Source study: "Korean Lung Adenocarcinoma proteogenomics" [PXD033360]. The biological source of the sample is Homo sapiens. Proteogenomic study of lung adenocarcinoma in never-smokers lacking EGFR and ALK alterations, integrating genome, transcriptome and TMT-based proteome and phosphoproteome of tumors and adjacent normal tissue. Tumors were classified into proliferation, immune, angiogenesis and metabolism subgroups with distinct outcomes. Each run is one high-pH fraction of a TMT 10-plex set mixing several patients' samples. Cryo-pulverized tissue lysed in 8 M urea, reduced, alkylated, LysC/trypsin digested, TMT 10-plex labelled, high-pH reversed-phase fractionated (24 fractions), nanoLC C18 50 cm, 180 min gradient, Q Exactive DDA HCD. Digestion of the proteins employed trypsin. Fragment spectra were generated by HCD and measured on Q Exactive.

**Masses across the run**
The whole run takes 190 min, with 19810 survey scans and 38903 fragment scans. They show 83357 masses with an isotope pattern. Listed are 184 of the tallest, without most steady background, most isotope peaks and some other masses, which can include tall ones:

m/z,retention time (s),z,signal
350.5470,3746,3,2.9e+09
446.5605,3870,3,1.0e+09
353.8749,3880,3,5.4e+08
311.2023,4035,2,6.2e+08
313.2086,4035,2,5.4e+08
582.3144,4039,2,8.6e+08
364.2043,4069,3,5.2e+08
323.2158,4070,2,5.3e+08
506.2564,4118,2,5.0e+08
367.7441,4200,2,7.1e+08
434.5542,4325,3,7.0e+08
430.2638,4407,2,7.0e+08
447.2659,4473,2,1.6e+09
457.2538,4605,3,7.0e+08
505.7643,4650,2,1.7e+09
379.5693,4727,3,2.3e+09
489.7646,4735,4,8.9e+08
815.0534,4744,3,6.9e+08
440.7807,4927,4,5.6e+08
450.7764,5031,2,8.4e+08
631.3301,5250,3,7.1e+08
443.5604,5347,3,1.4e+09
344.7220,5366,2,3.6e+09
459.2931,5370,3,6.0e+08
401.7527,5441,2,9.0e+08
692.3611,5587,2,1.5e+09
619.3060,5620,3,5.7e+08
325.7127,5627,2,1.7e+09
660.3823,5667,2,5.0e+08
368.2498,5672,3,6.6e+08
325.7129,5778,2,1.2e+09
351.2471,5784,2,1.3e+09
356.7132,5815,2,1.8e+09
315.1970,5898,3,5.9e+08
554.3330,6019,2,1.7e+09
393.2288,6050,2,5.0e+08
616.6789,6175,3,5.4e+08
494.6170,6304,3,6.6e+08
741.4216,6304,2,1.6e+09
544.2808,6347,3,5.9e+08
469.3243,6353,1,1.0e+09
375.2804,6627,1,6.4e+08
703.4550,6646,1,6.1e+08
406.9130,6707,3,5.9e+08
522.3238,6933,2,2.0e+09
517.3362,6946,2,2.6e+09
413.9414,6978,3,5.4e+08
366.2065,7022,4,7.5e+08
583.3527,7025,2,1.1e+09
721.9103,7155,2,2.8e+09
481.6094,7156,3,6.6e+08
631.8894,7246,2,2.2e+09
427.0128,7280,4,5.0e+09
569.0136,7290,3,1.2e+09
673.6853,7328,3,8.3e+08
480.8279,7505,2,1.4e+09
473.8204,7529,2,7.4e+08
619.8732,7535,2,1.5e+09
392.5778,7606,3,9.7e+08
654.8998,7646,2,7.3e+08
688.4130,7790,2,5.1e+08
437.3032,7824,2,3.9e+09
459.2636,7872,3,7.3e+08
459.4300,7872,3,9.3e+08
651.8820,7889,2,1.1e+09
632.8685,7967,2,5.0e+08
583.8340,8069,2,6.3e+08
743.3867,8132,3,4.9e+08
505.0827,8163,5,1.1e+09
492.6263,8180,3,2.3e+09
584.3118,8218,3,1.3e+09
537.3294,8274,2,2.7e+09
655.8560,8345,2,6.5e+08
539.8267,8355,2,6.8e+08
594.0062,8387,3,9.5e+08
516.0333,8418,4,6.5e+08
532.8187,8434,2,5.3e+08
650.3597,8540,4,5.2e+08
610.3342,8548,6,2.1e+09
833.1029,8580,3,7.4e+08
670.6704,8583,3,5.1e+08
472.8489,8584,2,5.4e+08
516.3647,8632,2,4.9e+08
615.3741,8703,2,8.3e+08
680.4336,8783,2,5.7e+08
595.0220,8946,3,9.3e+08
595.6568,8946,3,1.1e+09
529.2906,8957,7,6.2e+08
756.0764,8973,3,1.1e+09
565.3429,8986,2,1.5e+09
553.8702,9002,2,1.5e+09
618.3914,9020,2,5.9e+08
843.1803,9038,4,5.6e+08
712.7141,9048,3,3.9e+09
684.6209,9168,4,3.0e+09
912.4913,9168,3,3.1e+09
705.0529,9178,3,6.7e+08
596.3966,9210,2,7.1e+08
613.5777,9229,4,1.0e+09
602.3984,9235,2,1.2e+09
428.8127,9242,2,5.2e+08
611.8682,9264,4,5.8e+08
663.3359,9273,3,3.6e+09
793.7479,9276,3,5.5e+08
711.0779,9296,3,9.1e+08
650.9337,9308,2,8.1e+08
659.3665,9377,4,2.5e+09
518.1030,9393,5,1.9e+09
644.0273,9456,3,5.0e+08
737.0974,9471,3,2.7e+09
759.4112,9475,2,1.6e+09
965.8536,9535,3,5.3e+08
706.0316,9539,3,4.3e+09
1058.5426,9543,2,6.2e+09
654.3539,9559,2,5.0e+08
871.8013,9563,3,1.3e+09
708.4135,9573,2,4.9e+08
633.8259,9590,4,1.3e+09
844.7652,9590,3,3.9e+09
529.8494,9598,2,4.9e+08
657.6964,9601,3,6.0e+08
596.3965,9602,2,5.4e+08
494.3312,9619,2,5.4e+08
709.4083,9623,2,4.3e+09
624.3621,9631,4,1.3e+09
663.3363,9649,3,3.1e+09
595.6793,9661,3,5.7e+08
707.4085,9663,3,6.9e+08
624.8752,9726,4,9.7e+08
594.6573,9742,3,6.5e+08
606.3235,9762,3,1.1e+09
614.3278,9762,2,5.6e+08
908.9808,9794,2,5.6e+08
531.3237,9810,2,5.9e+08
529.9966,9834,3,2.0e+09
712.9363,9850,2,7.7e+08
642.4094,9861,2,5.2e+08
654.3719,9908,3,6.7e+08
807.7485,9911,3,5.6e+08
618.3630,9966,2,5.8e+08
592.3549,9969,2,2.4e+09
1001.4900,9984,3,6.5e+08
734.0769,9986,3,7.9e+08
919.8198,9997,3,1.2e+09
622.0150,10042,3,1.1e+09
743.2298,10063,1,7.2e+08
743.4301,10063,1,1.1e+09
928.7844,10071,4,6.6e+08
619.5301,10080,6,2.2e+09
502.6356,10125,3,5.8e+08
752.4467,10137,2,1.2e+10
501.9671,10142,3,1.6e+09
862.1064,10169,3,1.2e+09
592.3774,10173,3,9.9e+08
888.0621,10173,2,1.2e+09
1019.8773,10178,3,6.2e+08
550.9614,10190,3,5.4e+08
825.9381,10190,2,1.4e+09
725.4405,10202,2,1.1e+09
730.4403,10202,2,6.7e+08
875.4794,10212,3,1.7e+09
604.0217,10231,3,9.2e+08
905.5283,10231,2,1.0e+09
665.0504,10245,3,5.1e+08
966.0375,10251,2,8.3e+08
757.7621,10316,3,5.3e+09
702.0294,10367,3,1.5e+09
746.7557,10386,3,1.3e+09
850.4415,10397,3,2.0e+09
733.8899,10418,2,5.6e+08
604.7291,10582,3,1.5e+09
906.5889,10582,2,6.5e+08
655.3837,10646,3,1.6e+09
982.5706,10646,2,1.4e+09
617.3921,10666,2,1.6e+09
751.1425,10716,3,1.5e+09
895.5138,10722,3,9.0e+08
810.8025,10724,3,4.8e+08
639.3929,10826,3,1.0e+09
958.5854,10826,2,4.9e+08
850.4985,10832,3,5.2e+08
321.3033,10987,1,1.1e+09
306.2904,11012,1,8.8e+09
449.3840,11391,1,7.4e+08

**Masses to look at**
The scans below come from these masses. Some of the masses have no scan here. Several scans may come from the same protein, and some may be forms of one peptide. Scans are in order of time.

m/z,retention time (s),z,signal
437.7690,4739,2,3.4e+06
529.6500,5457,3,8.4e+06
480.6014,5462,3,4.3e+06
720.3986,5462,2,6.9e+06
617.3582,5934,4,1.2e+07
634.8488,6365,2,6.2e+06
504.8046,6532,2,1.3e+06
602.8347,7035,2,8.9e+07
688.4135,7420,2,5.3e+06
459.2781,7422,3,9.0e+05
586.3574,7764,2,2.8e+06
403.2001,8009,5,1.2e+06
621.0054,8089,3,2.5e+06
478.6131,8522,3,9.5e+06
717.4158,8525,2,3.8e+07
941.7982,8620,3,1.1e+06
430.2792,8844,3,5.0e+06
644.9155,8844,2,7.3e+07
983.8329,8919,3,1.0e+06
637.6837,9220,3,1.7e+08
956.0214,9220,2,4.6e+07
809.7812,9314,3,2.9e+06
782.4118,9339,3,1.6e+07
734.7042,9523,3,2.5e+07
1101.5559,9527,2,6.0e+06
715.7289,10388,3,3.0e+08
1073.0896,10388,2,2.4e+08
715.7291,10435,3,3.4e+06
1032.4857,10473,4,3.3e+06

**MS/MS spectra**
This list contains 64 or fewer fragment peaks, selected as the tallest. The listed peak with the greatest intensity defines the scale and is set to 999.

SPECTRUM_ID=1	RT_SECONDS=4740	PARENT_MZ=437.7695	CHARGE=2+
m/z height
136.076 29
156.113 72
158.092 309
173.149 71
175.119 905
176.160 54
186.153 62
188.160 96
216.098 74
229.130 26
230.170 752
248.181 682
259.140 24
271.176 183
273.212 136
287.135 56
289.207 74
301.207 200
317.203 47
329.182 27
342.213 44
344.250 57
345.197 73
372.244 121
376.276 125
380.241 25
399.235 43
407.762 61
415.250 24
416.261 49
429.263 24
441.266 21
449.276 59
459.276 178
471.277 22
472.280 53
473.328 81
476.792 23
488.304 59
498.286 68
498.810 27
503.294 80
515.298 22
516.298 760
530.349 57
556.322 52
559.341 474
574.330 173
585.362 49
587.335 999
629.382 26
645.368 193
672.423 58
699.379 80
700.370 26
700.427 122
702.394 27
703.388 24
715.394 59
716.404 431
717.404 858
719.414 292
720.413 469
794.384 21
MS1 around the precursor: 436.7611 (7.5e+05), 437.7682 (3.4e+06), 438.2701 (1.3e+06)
Candidates:
- (tmt)-AASGALR: secure, 99%
From: Catenin delta-1 (CTNND1, O60716)
Peaks accounted for: 587.335 is b5; 175.119 is y1; 516.298 is b4; 230.170 is tag ion; 559.341 is a5; 158.092 is y1-NH3; 301.207 is b1; 271.176 is y2-NH3; 459.276 is b3; 574.330 is y6; 273.212 is a1; 372.244 is b2; 503.294 is y5; 216.098 is internal-ASG; 498.286 is b4-H2O; 488.304 is a4; 344.250 is a2; 287.135 is internal-ASGA; 556.322 is y6-H2O; 416.261 is y4; 342.213 is y3-NH3; 399.235 is y4-NH3; 329.182 is internal-SGAL; 441.266 is b3-H2O

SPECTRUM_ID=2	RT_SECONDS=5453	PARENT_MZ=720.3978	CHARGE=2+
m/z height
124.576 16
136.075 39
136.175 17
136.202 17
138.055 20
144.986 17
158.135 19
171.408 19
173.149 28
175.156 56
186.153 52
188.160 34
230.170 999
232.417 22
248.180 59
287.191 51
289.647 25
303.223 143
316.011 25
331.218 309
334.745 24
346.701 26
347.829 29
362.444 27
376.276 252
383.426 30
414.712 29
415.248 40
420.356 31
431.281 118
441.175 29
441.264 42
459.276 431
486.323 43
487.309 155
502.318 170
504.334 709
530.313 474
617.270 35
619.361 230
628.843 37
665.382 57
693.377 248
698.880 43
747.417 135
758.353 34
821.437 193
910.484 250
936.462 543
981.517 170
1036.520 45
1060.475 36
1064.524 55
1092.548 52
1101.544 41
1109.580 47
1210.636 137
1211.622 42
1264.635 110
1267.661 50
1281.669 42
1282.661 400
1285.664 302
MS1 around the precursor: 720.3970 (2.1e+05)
Candidates:
- (tmt)-TQAYQDQK(tmt): secure, 99%
From: Phosphoglucomutase-1 (PGM1, P36871)
Peaks accounted for: 230.170 is tag ion; 504.334 is y2; 936.462 is b6; 530.313 is b3; 459.276 is b2; 331.218 is b1; 376.276 is y1; 910.484 is y5; 693.377 is b4; 619.361 is y3; 821.437 is b5; 981.517 is y6; 502.318 is a3; 487.309 is y2-NH3; 303.223 is a1; 747.417 is y4; 431.281 is a2; 665.382 is a4; 1064.524 is b7; 1092.548 is y7-NH3; 1109.580 is y7; 1036.520 is a7; 486.323 is y2-H2O; 441.264 is b2-H2O; 136.075 is imm(Y)

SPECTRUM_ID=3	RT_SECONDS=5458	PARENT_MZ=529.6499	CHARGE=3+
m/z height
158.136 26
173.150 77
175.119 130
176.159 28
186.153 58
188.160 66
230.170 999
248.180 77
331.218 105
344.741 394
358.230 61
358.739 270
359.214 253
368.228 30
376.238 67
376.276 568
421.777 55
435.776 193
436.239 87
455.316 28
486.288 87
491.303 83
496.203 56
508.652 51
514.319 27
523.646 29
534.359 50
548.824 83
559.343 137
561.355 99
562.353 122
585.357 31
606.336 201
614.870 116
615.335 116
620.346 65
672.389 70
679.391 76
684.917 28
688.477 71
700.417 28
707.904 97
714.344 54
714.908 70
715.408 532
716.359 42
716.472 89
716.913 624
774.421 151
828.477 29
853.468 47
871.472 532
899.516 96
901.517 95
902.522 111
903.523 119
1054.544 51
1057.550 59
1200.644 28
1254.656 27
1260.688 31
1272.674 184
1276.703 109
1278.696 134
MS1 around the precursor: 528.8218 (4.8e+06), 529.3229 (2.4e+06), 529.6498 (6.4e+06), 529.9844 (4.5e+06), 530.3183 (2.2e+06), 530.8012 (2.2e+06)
Candidates:
- (tmt)-EK(tmt)PGPEDK(tmt): secure, 99%
From: Folate receptor alpha (FOLR1, P15328)
Peaks accounted for: 230.170 is tag ion; 376.276 is y1; 871.472 is y6; 358.739 is b2++; 359.214 is b1; 606.336 is b7++; 435.776 is b4++; 774.421 is y5; 614.870 is y7++; 331.218 is a1; 716.472 is b2; 436.239 is y6++; 548.824 is b6++; 491.303 is y2; 688.477 is a2; 620.346 is y3; 496.203 is internal-PGPED; 853.468 is y6-H2O; 523.646 is precursor-H2O+++

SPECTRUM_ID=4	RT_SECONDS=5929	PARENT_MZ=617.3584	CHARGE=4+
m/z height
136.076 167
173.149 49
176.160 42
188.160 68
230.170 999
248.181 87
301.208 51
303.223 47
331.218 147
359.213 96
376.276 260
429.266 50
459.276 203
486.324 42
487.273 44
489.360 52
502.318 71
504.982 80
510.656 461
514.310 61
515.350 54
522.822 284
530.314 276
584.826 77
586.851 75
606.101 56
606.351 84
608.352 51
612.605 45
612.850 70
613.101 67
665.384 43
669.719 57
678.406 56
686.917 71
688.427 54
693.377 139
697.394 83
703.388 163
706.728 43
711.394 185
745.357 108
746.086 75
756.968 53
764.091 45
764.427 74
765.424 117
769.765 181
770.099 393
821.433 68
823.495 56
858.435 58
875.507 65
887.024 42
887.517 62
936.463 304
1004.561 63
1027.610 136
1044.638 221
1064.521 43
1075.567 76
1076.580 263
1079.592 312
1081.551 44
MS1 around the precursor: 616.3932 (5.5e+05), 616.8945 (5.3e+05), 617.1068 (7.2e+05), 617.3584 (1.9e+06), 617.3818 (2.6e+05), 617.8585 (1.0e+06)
Candidates:
- (tmt)-TQAYQDQK(tmt)PGTSGLRK(tmt) picked at isotope +1: secure, 99%
From: Phosphoglucomutase-1 (PGM1, P36871)
Peaks accounted for: 230.170 is tag ion; 510.656 is y10+++; 936.463 is b6; 522.822 is y8++; 530.314 is b3; 376.276 is y1; 1044.638 is y8; 459.276 is b2; 711.394 is b8++; 136.076 is imm(Y); 331.218 is b1; 693.377 is b4; 1027.610 is y8-NH3; 502.318 is a3; 612.850 is precursor-NH3++++; 821.433 is b5; 613.101 is precursor-NH3++++ isotope; 514.310 is y8-NH3++; 669.719 is y14+++; 515.350 is y2-NH3; 756.968 is y10-NH3++; 303.223 is a1; 612.605 is precursor-H2O++++; 665.384 is a4; 1064.521 is b7; 887.024 is y12++; 486.324 is internal-QK(tmt)

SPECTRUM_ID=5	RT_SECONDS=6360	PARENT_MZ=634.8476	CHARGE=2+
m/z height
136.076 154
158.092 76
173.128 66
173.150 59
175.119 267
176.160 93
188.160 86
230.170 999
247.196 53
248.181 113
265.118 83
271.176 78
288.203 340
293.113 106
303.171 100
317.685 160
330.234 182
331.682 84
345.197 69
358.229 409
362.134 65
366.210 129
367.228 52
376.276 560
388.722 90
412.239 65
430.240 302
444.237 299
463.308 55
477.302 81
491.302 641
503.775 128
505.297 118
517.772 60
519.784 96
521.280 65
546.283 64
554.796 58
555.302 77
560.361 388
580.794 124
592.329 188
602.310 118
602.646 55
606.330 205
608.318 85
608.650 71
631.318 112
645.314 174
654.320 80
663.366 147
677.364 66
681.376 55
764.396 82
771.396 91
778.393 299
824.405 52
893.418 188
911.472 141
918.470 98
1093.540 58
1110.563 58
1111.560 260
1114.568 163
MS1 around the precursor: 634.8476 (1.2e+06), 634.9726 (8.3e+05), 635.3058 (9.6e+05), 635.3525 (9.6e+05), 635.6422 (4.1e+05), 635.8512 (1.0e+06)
Candidates:
- (tmt)-QFSAN(deam)DK(tmt): secure, 99%
From: Phosphoglucomutase-1 (PGM1, P36871)
Peaks accounted for: 230.170 is tag ion; 491.302 is y2; 376.276 is y1; 358.229 is b1; 778.393 is b5; 606.330 is y3; 592.329 is b3; 893.418 is b6; 330.234 is a1; 663.366 is b4; 911.472 is y6; 505.297 is b2; 764.396 is y5; 477.302 is a2; 677.364 is y4

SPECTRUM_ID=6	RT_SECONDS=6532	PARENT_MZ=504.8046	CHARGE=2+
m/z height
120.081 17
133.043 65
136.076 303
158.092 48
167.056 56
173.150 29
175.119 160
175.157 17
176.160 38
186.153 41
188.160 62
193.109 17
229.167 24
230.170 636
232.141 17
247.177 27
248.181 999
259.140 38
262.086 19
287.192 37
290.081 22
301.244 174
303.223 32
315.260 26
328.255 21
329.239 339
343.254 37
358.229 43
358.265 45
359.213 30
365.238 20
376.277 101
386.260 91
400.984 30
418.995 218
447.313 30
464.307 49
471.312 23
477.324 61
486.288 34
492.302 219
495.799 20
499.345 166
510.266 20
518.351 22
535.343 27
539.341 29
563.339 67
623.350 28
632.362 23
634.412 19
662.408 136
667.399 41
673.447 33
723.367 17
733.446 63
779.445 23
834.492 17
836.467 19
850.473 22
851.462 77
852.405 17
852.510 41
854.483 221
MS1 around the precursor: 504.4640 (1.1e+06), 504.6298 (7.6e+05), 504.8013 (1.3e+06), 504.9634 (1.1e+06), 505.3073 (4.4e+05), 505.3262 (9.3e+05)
Candidates:
- (tmt)-GVLYATR: secure, 99%
From: Olfactomedin-4 (OLFM4, Q6UX06)
Peaks accounted for: 230.170 is tag ion; 136.076 is imm(Y); 499.345 is b3; 175.119 is y1; 662.408 is b4; 386.260 is b2; 733.446 is b5; 158.092 is y1-NH3; 358.265 is a2; 259.140 is y2-NH3; 287.192 is b1; 623.350 is y5; 495.799 is precursor-H2O++; 510.266 is y4; 634.412 is a4; 834.492 is b6

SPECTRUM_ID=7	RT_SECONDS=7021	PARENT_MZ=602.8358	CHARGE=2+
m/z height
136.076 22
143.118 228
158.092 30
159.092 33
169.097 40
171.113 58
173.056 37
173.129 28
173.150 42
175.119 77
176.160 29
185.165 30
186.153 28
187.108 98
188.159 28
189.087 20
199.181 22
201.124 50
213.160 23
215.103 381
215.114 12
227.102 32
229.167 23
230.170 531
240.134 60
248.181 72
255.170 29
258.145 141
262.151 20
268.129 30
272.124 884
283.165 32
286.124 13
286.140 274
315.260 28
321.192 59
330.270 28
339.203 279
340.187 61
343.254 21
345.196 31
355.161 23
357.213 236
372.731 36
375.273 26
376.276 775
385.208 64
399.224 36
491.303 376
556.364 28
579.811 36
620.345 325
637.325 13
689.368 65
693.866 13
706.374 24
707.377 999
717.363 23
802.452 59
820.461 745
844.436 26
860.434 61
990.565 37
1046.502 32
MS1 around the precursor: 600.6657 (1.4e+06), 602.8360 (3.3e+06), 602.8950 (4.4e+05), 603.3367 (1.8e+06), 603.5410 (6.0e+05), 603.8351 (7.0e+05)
Candidates:
- VDGILSEDK(tmt): secure, 99%
From: Napsin-A (NAPSA, O96009)
Peaks accounted for: 707.377 is y4; 272.124 is b3; 376.276 is y1; 820.461 is y5; 230.170 is tag ion; 215.103 is b2; 491.303 is y2; 620.345 is y3; 286.140 is internal-DGI; 357.213 is a4; 143.118 is internal-GI-CO; 187.108 is a2; 689.368 is y4-H2O; 385.208 is b4; 802.452 is y5-H2O; 171.113 is internal-GI; 201.124 is internal-LS; 173.056 is internal-DG; 990.565 is y7; 399.224 is internal-DGIL; 173.129 is internal-LS-CO

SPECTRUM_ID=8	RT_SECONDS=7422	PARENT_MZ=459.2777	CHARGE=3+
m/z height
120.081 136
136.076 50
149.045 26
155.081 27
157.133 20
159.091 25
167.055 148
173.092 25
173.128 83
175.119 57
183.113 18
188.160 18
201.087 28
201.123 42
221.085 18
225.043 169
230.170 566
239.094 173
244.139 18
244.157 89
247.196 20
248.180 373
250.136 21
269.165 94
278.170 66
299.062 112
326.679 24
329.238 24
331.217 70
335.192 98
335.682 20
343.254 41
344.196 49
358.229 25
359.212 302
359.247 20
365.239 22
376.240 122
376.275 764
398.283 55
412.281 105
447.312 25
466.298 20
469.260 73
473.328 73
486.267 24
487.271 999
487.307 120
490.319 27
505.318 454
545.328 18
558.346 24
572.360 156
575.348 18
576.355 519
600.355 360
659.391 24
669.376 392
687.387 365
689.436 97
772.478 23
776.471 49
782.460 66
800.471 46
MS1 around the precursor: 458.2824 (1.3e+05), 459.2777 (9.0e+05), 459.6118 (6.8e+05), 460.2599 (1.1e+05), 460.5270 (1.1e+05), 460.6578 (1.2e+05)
Candidates:
- (tmt)-EQISLAEK(tmt): secure, 99%
From: CAP-Gly domain-containing linker protein 2 (CLIP2, Q9UDT6)
Peaks accounted for: 487.271 is b2; 376.275 is y1; 230.170 is tag ion; 576.355 is y3; 505.318 is y2; 669.376 is b4-H2O; 687.387 is b4; 600.355 is b3; 359.212 is b1; 572.360 is a3; 487.307 is y2-H2O; 689.436 is y4; 244.157 is y2-H2O++; 173.128 is internal-IS-CO; 469.260 is b2-H2O; 331.217 is a1; 782.460 is b5-H2O; 776.471 is y5; 800.471 is b5; 201.123 is internal-IS; 201.087 is internal-AE; 173.092 is internal-AE-CO; 558.346 is y3-H2O; 659.391 is a4; 772.478 is a5; 359.247 is y1-NH3; 183.113 is internal-IS-H2O

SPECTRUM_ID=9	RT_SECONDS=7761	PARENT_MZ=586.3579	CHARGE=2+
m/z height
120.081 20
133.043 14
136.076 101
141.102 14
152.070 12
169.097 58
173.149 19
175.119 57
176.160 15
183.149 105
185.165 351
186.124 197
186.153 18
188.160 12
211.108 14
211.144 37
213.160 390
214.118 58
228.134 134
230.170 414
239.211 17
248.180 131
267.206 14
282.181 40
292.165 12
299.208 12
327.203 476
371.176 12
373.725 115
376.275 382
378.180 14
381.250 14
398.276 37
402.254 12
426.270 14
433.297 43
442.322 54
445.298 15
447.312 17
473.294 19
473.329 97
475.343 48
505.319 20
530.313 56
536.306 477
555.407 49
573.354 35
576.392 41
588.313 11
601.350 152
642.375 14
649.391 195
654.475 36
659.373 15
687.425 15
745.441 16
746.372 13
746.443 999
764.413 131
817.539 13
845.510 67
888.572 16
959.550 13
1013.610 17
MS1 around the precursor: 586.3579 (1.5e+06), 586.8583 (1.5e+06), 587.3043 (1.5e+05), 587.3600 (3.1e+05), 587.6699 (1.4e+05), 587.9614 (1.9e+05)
Candidates:
- VLNVPLC(cam)K(tmt): secure, 99%
From: Folate receptor alpha (FOLR1, P15328)
Peaks accounted for: 746.443 is y4; 536.306 is y2; 327.203 is b3; 230.170 is tag ion; 213.160 is b2; 376.275 is y1; 185.165 is a2; 186.124 is internal-NV-CO; 649.391 is y3; 228.134 is internal-LN; 373.725 is y4++; 183.149 is internal-PL-CO; 845.510 is y5; 214.118 is internal-NV; 398.276 is a4; 211.144 is internal-PL; 426.270 is b4; 133.043 is imm(C(cam)); 959.550 is y6; 299.208 is a3; 371.176 is internal-PLC(cam)

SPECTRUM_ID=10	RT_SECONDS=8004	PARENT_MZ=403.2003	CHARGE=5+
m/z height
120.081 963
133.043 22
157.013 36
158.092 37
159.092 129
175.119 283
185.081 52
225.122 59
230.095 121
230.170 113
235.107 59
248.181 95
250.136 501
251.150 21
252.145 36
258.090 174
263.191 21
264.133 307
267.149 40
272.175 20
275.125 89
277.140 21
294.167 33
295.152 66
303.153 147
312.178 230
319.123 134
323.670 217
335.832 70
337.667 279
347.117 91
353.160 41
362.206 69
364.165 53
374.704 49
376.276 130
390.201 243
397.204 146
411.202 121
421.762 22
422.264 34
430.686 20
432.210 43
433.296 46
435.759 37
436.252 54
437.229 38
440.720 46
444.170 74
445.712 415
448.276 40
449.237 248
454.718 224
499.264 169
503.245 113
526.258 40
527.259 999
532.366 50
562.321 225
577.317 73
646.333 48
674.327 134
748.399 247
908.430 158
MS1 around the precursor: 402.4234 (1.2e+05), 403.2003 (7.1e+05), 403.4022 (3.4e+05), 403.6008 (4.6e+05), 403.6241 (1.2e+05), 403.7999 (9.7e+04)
Candidates:
- (tmt)-C(cam)HFFSVPC(cam)WLHHR: secure, 99%
From: Napsin-A (NAPSA, O96009)
Peaks accounted for: 527.259 is b2; 120.081 is imm(F); 250.136 is y5+++; 445.712 is b5-H2O++; 264.133 is b2++; 175.119 is y1; 337.667 is b3++; 449.237 is y3; 748.399 is y5; 390.201 is b1; 312.178 is y2; 562.321 is y4; 454.718 is b5++; 258.090 is internal-PC(cam); 499.264 is a2; 908.430 is b5; 319.123 is internal-C(cam)W-CO; 674.327 is b3; 159.092 is imm(W); 411.202 is b4++; 230.095 is internal-PC(cam)-CO; 503.245 is y7++; 230.170 is tag ion; 347.117 is internal-C(cam)W; 275.125 is internal-HH; 444.170 is internal-PC(cam)W; 335.832 is y7+++; 362.206 is a1; 295.152 is y2-NH3; 235.107 is internal-FS; 225.122 is y3++; 374.704 is y5++; 646.333 is a3; 432.210 is y3-NH3; 437.229 is internal-WLH; 158.092 is y1-NH3; 294.167 is y2-H2O; 133.043 is imm(C(cam)); 251.150 is internal-LH

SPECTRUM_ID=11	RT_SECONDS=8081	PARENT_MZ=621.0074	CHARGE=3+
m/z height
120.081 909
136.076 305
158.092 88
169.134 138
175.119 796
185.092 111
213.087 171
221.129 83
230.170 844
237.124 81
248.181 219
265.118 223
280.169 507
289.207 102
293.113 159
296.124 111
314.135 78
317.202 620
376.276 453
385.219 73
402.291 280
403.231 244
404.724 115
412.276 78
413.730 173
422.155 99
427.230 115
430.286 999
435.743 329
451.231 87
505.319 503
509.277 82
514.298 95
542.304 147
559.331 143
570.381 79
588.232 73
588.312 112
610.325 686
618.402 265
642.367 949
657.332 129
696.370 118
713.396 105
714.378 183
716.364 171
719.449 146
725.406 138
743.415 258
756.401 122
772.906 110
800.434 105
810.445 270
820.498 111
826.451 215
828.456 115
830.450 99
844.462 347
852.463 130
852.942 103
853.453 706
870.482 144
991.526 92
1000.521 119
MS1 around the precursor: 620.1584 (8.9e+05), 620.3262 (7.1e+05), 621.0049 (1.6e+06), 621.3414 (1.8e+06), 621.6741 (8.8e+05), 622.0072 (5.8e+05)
Candidates:
- (tmt)-SLPDTTFPVDRVER: secure, 99%
From: Olfactomedin-4 (OLFM4, Q6UX06)
Peaks accounted for: 430.286 is b2; 642.367 is b4; 120.081 is imm(F); 230.170 is tag ion; 175.119 is y1; 853.453 is y7-NH3; 610.325 is y10++; 317.202 is b1; 280.169 is y4++; 844.462 is b6; 435.743 is y7++; 402.291 is a2; 743.415 is b5; 403.231 is y3; 826.451 is b6-H2O; 716.364 is y12++; 213.087 is internal-PD; 542.304 is y4-NH3; 870.482 is y7; 559.331 is y4; 725.406 is b5-H2O; 852.463 is y7-H2O; 657.332 is y5-NH3; 756.401 is y6-NH3; 1000.521 is y8-NH3; 696.370 is internal-PVDRVE; 427.230 is y7-NH3++; 185.092 is internal-PD-CO; 296.124 is internal-PDT-H2O; 772.906 is y13++; 289.207 is a1; 991.526 is b7; 158.092 is y1-NH3; 509.277 is y8++; 412.276 is b2-H2O; 314.135 is internal-PDT; 385.219 is y3-H2O

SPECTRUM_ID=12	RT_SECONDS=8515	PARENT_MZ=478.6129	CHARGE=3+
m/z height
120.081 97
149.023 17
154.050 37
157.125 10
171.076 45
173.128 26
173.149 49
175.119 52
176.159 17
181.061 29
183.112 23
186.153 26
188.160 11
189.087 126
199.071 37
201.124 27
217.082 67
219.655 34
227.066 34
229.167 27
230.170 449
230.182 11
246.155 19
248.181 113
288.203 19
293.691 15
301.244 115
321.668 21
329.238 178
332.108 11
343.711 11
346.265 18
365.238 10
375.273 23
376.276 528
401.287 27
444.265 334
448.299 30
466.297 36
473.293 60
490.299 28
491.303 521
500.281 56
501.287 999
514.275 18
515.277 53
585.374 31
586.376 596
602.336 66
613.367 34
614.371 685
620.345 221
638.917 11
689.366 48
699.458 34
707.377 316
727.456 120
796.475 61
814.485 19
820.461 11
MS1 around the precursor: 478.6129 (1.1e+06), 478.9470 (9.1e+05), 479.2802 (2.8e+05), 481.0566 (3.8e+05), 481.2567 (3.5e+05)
Against scan 7, the neutral mass is about 229.16 Da heavier. Shared peaks include that scan's y1, y2, y3, y4 and y5. Shifted by that mass: scan 7's b2 to 444.265, b3 to 501.287, b4 to 614.371.
Candidates:
- (tmt)-VDGILSEDK(tmt): secure, 99%
From: Napsin-A (NAPSA, O96009)
Peaks accounted for: 501.287 is b3; 614.371 is b4; 586.376 is a4; 376.276 is y1; 491.303 is y2; 230.170 is tag ion; 444.265 is b2; 707.377 is y4; 620.345 is y3; 329.238 is b1; 189.087 is internal-SE-CO; 727.456 is b5; 301.244 is a1; 217.082 is internal-SE; 602.336 is y3-H2O; 796.475 is b6-H2O; 473.293 is a3; 689.366 is y4-H2O; 199.071 is internal-SE-H2O; 699.458 is a5; 201.124 is internal-LS; 173.128 is internal-LS-CO; 183.112 is internal-LS-H2O; 246.155 is y2++; 814.485 is b6; 820.461 is y5; 332.108 is internal-SED

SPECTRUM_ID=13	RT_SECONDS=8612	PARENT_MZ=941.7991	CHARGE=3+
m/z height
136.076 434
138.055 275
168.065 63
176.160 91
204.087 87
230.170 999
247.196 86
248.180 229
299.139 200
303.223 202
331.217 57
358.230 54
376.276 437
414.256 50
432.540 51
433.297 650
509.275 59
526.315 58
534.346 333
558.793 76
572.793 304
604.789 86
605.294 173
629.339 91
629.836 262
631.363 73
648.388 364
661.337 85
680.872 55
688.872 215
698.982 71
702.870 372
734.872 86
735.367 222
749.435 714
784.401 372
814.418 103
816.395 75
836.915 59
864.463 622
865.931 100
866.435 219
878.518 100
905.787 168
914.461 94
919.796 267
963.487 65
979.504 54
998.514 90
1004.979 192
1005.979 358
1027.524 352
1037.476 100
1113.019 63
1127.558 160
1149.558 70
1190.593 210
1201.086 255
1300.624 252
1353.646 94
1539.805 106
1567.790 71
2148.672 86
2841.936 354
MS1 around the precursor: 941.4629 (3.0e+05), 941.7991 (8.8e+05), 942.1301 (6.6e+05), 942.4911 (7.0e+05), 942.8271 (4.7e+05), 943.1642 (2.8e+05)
Candidates:
- (tmt)-TM(ox)NTRTEEIFYYYDTNTGK(tmt) picked at isotope +2: secure, 99%
From: Olfactomedin-4 (OLFM4, Q6UX06)
Peaks accounted for: 230.170 is tag ion; 749.435 is y5; 433.297 is y2; 864.463 is y6; 376.276 is y1; 136.076 is imm(Y); 648.388 is y4; 1027.524 is y7; 534.346 is y3; 919.796 is precursor-CH4SO+++; 735.367 is b10++ isotope; 1190.593 is y8; 303.223 is a1; 605.294 is b8++ isotope; 1353.646 is y9; 604.789 is b8++; 734.872 is b10++; 661.337 is b9++; 816.395 is b11++; 631.363 is y4-NH3; 1567.790 is b11-CH4SO; 331.217 is b1; 414.256 is b2-CH4SO

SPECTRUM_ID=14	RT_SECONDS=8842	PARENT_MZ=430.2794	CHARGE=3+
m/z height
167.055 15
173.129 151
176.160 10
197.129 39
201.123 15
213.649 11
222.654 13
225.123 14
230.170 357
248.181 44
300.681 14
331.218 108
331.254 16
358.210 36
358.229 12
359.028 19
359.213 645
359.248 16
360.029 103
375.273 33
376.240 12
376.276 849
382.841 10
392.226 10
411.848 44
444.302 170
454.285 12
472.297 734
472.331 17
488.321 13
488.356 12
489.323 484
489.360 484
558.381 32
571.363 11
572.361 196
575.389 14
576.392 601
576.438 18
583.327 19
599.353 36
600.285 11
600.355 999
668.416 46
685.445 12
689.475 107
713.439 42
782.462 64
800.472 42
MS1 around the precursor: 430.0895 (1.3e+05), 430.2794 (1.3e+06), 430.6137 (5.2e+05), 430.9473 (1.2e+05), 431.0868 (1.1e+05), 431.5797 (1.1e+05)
Candidates:
- (tmt)-ELQISLK(tmt): secure, 99%
From: Large ribosomal subunit protein uL1 (RPL10A, P62906) (or a close relative)
Peaks accounted for: 600.355 is b3; 376.276 is y1; 472.297 is b2; 359.213 is b1; 576.392 is y3; 489.360 is y2; 230.170 is tag ion; 572.361 is a3; 444.302 is a2; 173.129 is internal-IS-CO; 331.218 is a1; 689.475 is y4; 782.462 is b5-H2O; 800.472 is b5; 713.439 is b4; 558.381 is y3-H2O; 583.327 is b3-NH3; 472.331 is y2-NH3; 359.248 is y1-NH3; 201.123 is internal-IS; 454.285 is b2-H2O; 685.445 is a4

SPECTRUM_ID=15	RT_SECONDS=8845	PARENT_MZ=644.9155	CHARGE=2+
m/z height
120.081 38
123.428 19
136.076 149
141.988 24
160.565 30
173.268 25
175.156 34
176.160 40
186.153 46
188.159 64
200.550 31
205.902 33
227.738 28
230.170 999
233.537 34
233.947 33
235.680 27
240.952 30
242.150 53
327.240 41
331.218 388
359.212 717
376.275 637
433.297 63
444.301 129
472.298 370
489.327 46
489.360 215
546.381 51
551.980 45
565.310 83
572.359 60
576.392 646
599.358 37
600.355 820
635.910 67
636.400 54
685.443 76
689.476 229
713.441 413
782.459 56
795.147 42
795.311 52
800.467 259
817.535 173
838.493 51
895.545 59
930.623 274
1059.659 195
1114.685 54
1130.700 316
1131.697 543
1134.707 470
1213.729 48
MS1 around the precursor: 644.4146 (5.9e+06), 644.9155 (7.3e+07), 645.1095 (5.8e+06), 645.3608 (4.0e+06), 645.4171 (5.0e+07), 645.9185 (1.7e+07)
Same neutral mass as scan 14, in a different charge state and at about the same time. The peaks in common include that scan's b2, b3, b4, b5, y1, y2, y3 and y4.
Candidates:
- (tmt)-ELQISLK(tmt): secure, 99%
From: Large ribosomal subunit protein uL1 (RPL10A, P62906) (or a close relative)
Peaks accounted for: 230.170 is tag ion; 600.355 is b3; 359.212 is b1; 576.392 is y3; 376.275 is y1; 713.441 is b4; 331.218 is a1; 472.298 is b2; 930.623 is y6; 800.467 is b5; 689.476 is y4; 489.360 is y2; 817.535 is y5; 444.301 is a2; 685.443 is a4; 635.910 is precursor-H2O++; 572.359 is a3; 895.545 is b6-H2O; 782.459 is b5-H2O; 636.400 is precursor-NH3++; 242.150 is internal-LQ

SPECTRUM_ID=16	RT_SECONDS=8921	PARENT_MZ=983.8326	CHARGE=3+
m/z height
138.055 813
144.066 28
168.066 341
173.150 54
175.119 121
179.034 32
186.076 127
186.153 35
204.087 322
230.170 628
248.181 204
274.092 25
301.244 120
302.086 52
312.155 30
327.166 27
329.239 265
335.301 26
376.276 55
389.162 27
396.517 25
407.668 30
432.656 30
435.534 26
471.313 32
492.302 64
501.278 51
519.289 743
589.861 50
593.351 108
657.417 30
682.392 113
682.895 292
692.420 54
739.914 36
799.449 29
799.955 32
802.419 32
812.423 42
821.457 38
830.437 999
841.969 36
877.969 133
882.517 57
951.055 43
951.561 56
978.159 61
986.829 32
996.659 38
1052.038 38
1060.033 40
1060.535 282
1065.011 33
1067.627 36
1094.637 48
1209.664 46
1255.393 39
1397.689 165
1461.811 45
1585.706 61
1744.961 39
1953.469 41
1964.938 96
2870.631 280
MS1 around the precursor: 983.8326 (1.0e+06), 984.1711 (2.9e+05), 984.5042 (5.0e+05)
Candidates:
- (tmt)-VYTVEK(tmt)ADNFEYSDPVDGSISR: secure, 99%
From: Phosphoglucomutase-1 (PGM1, P36871)
Peaks accounted for: 830.437 is y8; 519.289 is y5; 230.170 is tag ion; 682.895 is b8++; 1060.535 is b14++; 329.239 is b1; 877.969 is b11++; 175.119 is y1; 301.244 is a1; 593.351 is b3; 492.302 is b2; 978.159 is precursor-NH3+++; 1585.706 is y14; 692.420 is b4; 501.278 is y5-H2O; 589.861 is b6++; 1461.811 is b9-NH3; 812.423 is y8-H2O; 821.457 is b5; 739.914 is b9++; 1065.011 is y17++; 657.417 is internal-VEK(tmt)A; 312.155 is internal-DPV

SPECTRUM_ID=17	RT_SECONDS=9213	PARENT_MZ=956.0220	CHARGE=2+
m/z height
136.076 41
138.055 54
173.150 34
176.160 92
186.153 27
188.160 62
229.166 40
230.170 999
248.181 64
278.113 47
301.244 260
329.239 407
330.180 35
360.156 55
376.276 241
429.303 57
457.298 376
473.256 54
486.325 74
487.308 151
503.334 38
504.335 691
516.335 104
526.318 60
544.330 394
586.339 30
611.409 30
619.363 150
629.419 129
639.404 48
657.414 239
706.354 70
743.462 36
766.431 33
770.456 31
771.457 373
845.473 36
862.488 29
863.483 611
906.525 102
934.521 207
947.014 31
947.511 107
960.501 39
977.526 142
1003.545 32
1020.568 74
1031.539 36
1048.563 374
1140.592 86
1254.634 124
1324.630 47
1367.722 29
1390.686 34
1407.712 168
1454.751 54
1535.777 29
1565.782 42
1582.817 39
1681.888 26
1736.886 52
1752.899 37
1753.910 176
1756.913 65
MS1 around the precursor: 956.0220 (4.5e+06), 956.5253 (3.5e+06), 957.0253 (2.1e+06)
Candidates:
- (tmt)-VQSINYNPFDQK(tmt): secure, 99%
From: Olfactomedin-4 (OLFM4, Q6UX06)
Peaks accounted for: 230.170 is tag ion; 504.335 is y2; 863.483 is y5; 329.239 is b1; 544.330 is b3; 457.298 is b2; 1048.563 is b7; 771.457 is b5; 301.244 is a1; 376.276 is y1; 657.414 is b4; 934.521 is b6; 1407.712 is b10; 487.308 is y2-NH3; 619.363 is y3; 977.526 is y6; 629.419 is a4; 1254.634 is y8; 947.511 is precursor-NH3++; 516.335 is a3; 906.525 is a6; 1140.592 is y7; 486.325 is y2-H2O; 1020.568 is a7; 526.318 is b3-H2O; 429.303 is a2; 360.156 is internal-PFD; 1454.751 is y10; 639.404 is b4-H2O; 278.113 is internal-NY; 1565.782 is y11-NH3; 136.076 is imm(Y); 1582.817 is y11; 960.501 is y6-NH3; 743.462 is a5; 1031.539 is b7-NH3; 845.473 is y5-H2O; 1390.686 is b10-NH3; 766.431 is y4; 947.014 is precursor-H2O++; 1367.722 is y9; 1535.777 is b11

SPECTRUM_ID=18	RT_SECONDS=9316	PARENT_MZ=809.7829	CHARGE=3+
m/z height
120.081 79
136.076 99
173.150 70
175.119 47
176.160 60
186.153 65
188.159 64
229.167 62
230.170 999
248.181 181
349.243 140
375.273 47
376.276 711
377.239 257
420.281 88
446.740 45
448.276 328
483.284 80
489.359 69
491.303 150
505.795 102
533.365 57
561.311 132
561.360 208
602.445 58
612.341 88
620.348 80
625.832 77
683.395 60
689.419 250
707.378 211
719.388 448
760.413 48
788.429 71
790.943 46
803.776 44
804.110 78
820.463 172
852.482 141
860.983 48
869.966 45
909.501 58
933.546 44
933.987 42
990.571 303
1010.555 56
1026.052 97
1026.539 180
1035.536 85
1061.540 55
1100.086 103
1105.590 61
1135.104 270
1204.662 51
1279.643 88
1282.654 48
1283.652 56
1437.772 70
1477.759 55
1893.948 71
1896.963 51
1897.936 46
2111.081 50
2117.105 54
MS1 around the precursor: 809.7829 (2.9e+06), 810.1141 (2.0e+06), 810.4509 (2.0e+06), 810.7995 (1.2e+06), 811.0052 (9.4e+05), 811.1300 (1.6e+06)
Against scan 12, this peptide measures about 993.51 Da heavier. The peaks in common include scan 12's y1, y2, y3, y4 and y5. Shifted by that mass: scan 12's b2 to 1437.772 (b11 here).
Candidates:
- (tmt)-FAIQYGTGRVDGILSEDK(tmt): secure, 99%
From: Napsin-A (NAPSA, O96009)
Peaks accounted for: 230.170 is tag ion; 376.276 is y1; 719.388 is b11++; 448.276 is b2; 990.571 is y7; 377.239 is b1; 689.419 is b4; 707.378 is y4; 561.360 is b3; 1026.539 is b17++; 820.463 is y5; 491.303 is y2; 852.482 is b5; 349.243 is a1; 136.076 is imm(Y); 1026.052 is y17++; 420.281 is a2; 612.341 is b9++; 620.348 is y3; 120.081 is imm(F); 804.110 is precursor-NH3+++; 788.429 is y13++; 1437.772 is b11; 1105.590 is y8; 909.501 is b6; 533.365 is a3; 1010.555 is b7; 1477.759 is b12-NH3; 1204.662 is y9; 860.983 is b14++; 869.966 is y14++; 933.546 is y6; 803.776 is precursor-H2O+++; 933.987 is y15++

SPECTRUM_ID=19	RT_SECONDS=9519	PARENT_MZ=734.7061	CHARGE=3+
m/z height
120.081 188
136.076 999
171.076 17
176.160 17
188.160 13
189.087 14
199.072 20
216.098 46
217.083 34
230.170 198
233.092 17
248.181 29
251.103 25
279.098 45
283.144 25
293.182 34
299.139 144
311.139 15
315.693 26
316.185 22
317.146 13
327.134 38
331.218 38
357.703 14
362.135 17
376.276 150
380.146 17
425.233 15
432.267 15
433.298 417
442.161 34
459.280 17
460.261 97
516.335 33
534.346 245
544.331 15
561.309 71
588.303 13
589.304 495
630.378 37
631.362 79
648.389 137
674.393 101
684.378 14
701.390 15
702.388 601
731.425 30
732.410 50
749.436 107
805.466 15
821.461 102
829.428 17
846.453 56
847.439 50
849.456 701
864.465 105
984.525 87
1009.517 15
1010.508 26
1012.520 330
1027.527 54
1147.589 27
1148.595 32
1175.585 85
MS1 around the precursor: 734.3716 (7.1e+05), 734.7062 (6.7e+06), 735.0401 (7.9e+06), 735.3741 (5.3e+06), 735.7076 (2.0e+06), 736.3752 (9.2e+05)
Candidates:
- (tmt)-TEEIFYYYDTNTGK(tmt): secure, 99%
From: Olfactomedin-4 (OLFM4, Q6UX06)
Peaks accounted for: 136.076 is imm(Y); 849.456 is b5; 702.388 is b4; 589.304 is b3; 433.298 is y2; 1012.520 is b6; 534.346 is y3; 230.170 is tag ion; 120.081 is imm(F); 376.276 is y1; 299.139 is internal-YY-CO; 648.389 is y4; 749.436 is y5; 864.465 is y6; 821.461 is a5; 674.393 is a4; 460.261 is b2; 984.525 is a6; 1175.585 is b7; 631.362 is y4-NH3; 561.309 is a3; 846.453 is y6-H2O; 1027.527 is y7; 732.410 is y5-NH3; 847.439 is y6-NH3; 216.098 is internal-TN; 279.098 is internal-YD; 331.218 is b1; 327.134 is internal-YY; 630.378 is y4-H2O; 442.161 is internal-YYD; 217.083 is internal-DT; 516.335 is y3-H2O; 1148.595 is a7 isotope; 731.425 is y5-H2O; 1147.589 is a7; 1010.508 is y7-NH3; 315.693 is y4-H2O++; 283.144 is internal-FY-CO; 251.103 is internal-YD-CO; 316.185 is y4-NH3++; 199.072 is internal-DT-H2O; 362.135 is internal-YDT-H2O; 380.146 is internal-YDT; 1009.517 is y7-H2O; 311.139 is internal-FY; 432.267 is a2; 684.378 is b4-H2O; 189.087 is internal-DT-CO; 317.146 is internal-TNT

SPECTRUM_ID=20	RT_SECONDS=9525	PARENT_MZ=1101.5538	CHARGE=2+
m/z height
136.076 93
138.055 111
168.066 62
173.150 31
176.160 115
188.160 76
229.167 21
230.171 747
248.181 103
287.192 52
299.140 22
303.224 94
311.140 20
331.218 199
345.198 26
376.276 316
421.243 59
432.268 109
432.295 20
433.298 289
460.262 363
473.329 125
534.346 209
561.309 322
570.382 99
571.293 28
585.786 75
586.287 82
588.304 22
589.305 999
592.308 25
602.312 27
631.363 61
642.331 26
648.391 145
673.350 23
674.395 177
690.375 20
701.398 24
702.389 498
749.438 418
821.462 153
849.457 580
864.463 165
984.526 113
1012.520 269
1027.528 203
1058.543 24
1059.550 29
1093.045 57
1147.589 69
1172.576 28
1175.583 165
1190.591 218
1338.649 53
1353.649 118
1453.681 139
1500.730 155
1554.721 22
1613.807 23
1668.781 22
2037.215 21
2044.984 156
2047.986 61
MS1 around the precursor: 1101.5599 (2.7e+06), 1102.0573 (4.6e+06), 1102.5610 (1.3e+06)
Same neutral mass as scan 19, in a different charge state and at about the same time. The peaks in common include scan 19's b7, y1, y2, y3, y4, y5, y6 and y7.
Candidates:
- (tmt)-TEEIFYYYDTNTGK(tmt): secure, 99%
From: Olfactomedin-4 (OLFM4, Q6UX06)
Peaks accounted for: 589.305 is b3; 230.171 is tag ion; 849.457 is b5; 702.389 is b4; 749.438 is y5; 460.262 is b2; 561.309 is a3; 376.276 is y1; 433.298 is y2; 1012.520 is b6; 1190.591 is y8; 534.346 is y3; 1027.528 is y7; 331.218 is b1; 674.395 is a4; 1175.583 is b7; 864.463 is y6; 1500.730 is y10; 821.462 is a5; 648.391 is y4; 1453.681 is b9; 1353.649 is y9; 984.526 is a6; 432.268 is a2; 303.224 is a1; 136.076 is imm(Y); 1147.589 is a7; 631.363 is y4-NH3; 1093.045 is precursor-NH3++; 1338.649 is b8; 571.293 is b3-H2O; 1172.576 is y8-H2O; 1613.807 is y11; 1554.721 is b10; 1668.781 is b11; 311.140 is internal-FY

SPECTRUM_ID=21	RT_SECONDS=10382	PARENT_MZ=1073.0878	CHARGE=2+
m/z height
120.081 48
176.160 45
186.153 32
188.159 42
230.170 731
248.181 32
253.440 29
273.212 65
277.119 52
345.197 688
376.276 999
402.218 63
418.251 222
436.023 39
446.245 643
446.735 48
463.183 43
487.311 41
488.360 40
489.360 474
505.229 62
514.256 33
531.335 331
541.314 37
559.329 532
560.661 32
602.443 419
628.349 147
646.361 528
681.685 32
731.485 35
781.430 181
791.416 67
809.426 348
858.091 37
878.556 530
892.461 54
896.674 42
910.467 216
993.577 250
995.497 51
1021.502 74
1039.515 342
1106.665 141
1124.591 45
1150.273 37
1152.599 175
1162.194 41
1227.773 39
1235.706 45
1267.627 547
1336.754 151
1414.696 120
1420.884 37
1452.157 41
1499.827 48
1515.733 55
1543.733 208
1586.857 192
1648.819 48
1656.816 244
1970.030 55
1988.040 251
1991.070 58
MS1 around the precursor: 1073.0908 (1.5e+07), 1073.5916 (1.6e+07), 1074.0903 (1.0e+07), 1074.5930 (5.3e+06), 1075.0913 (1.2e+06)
Candidates:
- (tmt)-DTISYTELDFELIK(tmt): secure, 99%
From: Olfactomedin-4 (OLFM4, Q6UX06)
Peaks accounted for: 376.276 is y1; 230.170 is tag ion; 345.197 is b1; 446.245 is b2; 1267.627 is b9; 559.329 is b3; 878.556 is y5; 646.361 is b4; 489.360 is y2; 602.443 is y3; 809.426 is b5; 1039.515 is b7; 531.335 is a3; 993.577 is y6; 1656.816 is b12; 418.251 is a2; 910.467 is b6; 1543.733 is b11; 1586.857 is y11; 781.430 is a5; 1152.599 is b8; 1336.754 is y9; 628.349 is b4-H2O; 1106.665 is y7; 1414.696 is b10; 1021.502 is b7-H2O; 791.416 is b5-H2O; 505.229 is internal-ELDF; 1515.733 is a11; 892.461 is b6-H2O; 277.119 is internal-FE; 120.081 is imm(F); 1499.827 is y10; 1235.706 is y8; 541.314 is b3-H2O; 731.485 is y4

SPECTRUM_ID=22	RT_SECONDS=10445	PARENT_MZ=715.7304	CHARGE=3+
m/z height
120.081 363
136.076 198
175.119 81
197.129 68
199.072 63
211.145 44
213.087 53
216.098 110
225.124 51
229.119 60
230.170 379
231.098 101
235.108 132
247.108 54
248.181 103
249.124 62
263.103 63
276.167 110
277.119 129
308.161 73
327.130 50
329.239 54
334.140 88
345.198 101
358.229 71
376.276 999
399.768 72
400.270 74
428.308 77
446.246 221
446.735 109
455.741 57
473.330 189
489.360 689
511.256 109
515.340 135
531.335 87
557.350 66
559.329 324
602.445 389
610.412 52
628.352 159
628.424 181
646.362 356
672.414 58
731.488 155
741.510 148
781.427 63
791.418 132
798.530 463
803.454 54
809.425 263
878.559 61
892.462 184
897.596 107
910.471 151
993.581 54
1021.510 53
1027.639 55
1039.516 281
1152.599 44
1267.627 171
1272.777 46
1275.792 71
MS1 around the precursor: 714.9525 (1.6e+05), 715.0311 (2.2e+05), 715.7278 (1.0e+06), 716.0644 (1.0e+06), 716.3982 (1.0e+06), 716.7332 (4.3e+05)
Same neutral mass as scan 21, in a different charge state. Recurring here: scan 21's b8, b9, y1, y2, y3, y4, y5 and y6.
Candidates:
- (tmt)-DTISYTELDFELIK(tmt): secure, 99%
From: Olfactomedin-4 (OLFM4, Q6UX06)
Peaks accounted for: 376.276 is y1; 489.360 is y2; 602.445 is y3; 230.170 is tag ion; 120.081 is imm(F); 646.362 is b4; 559.329 is b3; 1039.516 is b7; 809.425 is b5; 446.246 is b2; 136.076 is imm(Y); 892.462 is b6-H2O; 1267.627 is b9; 628.352 is b4-H2O; 731.488 is y4; 910.471 is b6; 791.418 is b5-H2O; 235.108 is internal-DF-CO; 277.119 is internal-FE; 345.198 is b1; 231.098 is internal-TE; 531.335 is a3; 263.103 is internal-DF; 781.427 is a5; 249.124 is internal-FE-CO; 878.559 is y5; 229.119 is internal-LD; 993.581 is y6; 1021.510 is b7-H2O; 213.087 is internal-TE-H2O; 1152.599 is b8

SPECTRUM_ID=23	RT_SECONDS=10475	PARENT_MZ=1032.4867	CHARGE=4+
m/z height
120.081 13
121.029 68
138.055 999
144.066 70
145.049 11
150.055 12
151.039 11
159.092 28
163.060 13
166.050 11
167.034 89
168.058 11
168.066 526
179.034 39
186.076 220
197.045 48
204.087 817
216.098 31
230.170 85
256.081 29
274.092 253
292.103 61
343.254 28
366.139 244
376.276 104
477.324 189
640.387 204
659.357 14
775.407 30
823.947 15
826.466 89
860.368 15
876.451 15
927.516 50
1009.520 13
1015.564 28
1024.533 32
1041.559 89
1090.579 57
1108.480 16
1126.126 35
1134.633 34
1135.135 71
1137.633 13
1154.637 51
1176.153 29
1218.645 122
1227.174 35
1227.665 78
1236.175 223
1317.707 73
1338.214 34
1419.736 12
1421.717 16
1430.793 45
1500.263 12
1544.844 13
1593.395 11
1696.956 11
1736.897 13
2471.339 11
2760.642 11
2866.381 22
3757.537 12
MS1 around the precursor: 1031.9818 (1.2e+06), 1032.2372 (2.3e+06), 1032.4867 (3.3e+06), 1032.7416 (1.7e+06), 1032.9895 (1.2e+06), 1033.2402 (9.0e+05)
Candidates:
- (tmt)-LNDTTLQVLNTWYTK(tmt) with an N-glycan of about 1858 Da, composition not settled, taking the precursor as the M+1 isotope peak: probable, 90%
From: Olfactomedin-4 (OLFM4, Q6UX06)
Peaks accounted for: 138.055 is HexNAc fragment oxonium; 204.087 is HexNAc oxonium; 168.066 is HexNAc-2H2O oxonium; 366.139 is HexHexNAc oxonium; 1236.175 is Y1++; 186.076 is HexNAc-H2O oxonium; 640.387 is y3; 477.324 is y2; 376.276 is y1; 1041.559 is y6; 826.466 is y4; 230.170 is tag ion; 1135.135 is Y0++ isotope; 144.066 is HexNAc fragment oxonium; 1154.637 is y7; 927.516 is y5; 1134.633 is Y0++; 1024.533 is y6-NH3; 216.098 is internal-NT; 1015.564 is b7; 159.092 is imm(W); 343.254 is b1; 2471.339 is Y1; 1696.956 is y12

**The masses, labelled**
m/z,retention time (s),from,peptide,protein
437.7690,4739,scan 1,(tmt)-AASGALR,CTNND1
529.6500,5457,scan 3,(tmt)-EK(tmt)PGPEDK(tmt),FOLR1
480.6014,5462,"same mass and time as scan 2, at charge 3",(tmt)-TQAYQDQK(tmt),PGM1
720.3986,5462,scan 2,(tmt)-TQAYQDQK(tmt),PGM1
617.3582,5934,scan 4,(tmt)-TQAYQDQK(tmt)PGTSGLRK(tmt) picked at isotope +1,PGM1
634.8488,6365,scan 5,(tmt)-QFSAN(deam)DK(tmt),PGM1
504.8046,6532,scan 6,(tmt)-GVLYATR,OLFM4
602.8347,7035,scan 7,VDGILSEDK(tmt),NAPSA
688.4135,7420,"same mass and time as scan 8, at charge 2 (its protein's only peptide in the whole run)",(tmt)-EQISLAEK(tmt),CLIP2 (rests on one peptide)
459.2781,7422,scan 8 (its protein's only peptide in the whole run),(tmt)-EQISLAEK(tmt),CLIP2 (rests on one peptide)
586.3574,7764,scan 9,VLNVPLC(cam)K(tmt),FOLR1
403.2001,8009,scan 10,(tmt)-C(cam)HFFSVPC(cam)WLHHR,NAPSA
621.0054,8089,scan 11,(tmt)-SLPDTTFPVDRVER,OLFM4
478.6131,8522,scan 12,(tmt)-VDGILSEDK(tmt),NAPSA
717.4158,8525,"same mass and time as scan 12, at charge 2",(tmt)-VDGILSEDK(tmt),NAPSA
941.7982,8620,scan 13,(tmt)-TM(ox)NTRTEEIFYYYDTNTGK(tmt) picked at isotope +2,OLFM4
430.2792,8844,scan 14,(tmt)-ELQISLK(tmt),RPL10A (or a close relative)
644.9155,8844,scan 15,(tmt)-ELQISLK(tmt),RPL10A (or a close relative)
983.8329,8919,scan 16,(tmt)-VYTVEK(tmt)ADNFEYSDPVDGSISR,PGM1
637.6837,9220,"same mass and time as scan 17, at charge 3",(tmt)-VQSINYNPFDQK(tmt),OLFM4
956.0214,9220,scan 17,(tmt)-VQSINYNPFDQK(tmt),OLFM4
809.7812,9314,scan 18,(tmt)-FAIQYGTGRVDGILSEDK(tmt),NAPSA
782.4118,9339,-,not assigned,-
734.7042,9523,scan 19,(tmt)-TEEIFYYYDTNTGK(tmt),OLFM4
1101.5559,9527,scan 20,(tmt)-TEEIFYYYDTNTGK(tmt),OLFM4
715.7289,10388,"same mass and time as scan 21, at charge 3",(tmt)-DTISYTELDFELIK(tmt),OLFM4
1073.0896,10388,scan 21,(tmt)-DTISYTELDFELIK(tmt),OLFM4
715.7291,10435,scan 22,(tmt)-DTISYTELDFELIK(tmt),OLFM4
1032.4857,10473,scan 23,"(tmt)-LNDTTLQVLNTWYTK(tmt) plus an N-glycan near 1858 Da; its composition is open, taking the precursor as the M+1 isotope peak",OLFM4

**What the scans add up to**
- Scans 2, 4, 5 and 16: 4 peptides of Phosphoglucomutase-1 (PGM1, P36871). These scans cover residues 9-24 and 458-486 of its 562 residues.
- Scans 3 and 9: 2 peptides of Folate receptor alpha (FOLR1, P15328). These scans cover residues 45-52 and 129-136 of its 257 residues.
- Scans 6, 11, 13, 17, 19, 20, 21, 22 and 23: 7 peptides of Olfactomedin-4 (OLFM4, Q6UX06). These scans cover residues 88-101, 147-160, 410-424, 438-463 and 478-489 of its 510 residues.
- Scans 7, 10, 12 and 18: 3 peptides of Napsin-A (NAPSA, O96009). These scans cover residues 109-121 and 137-154 of its 420 residues.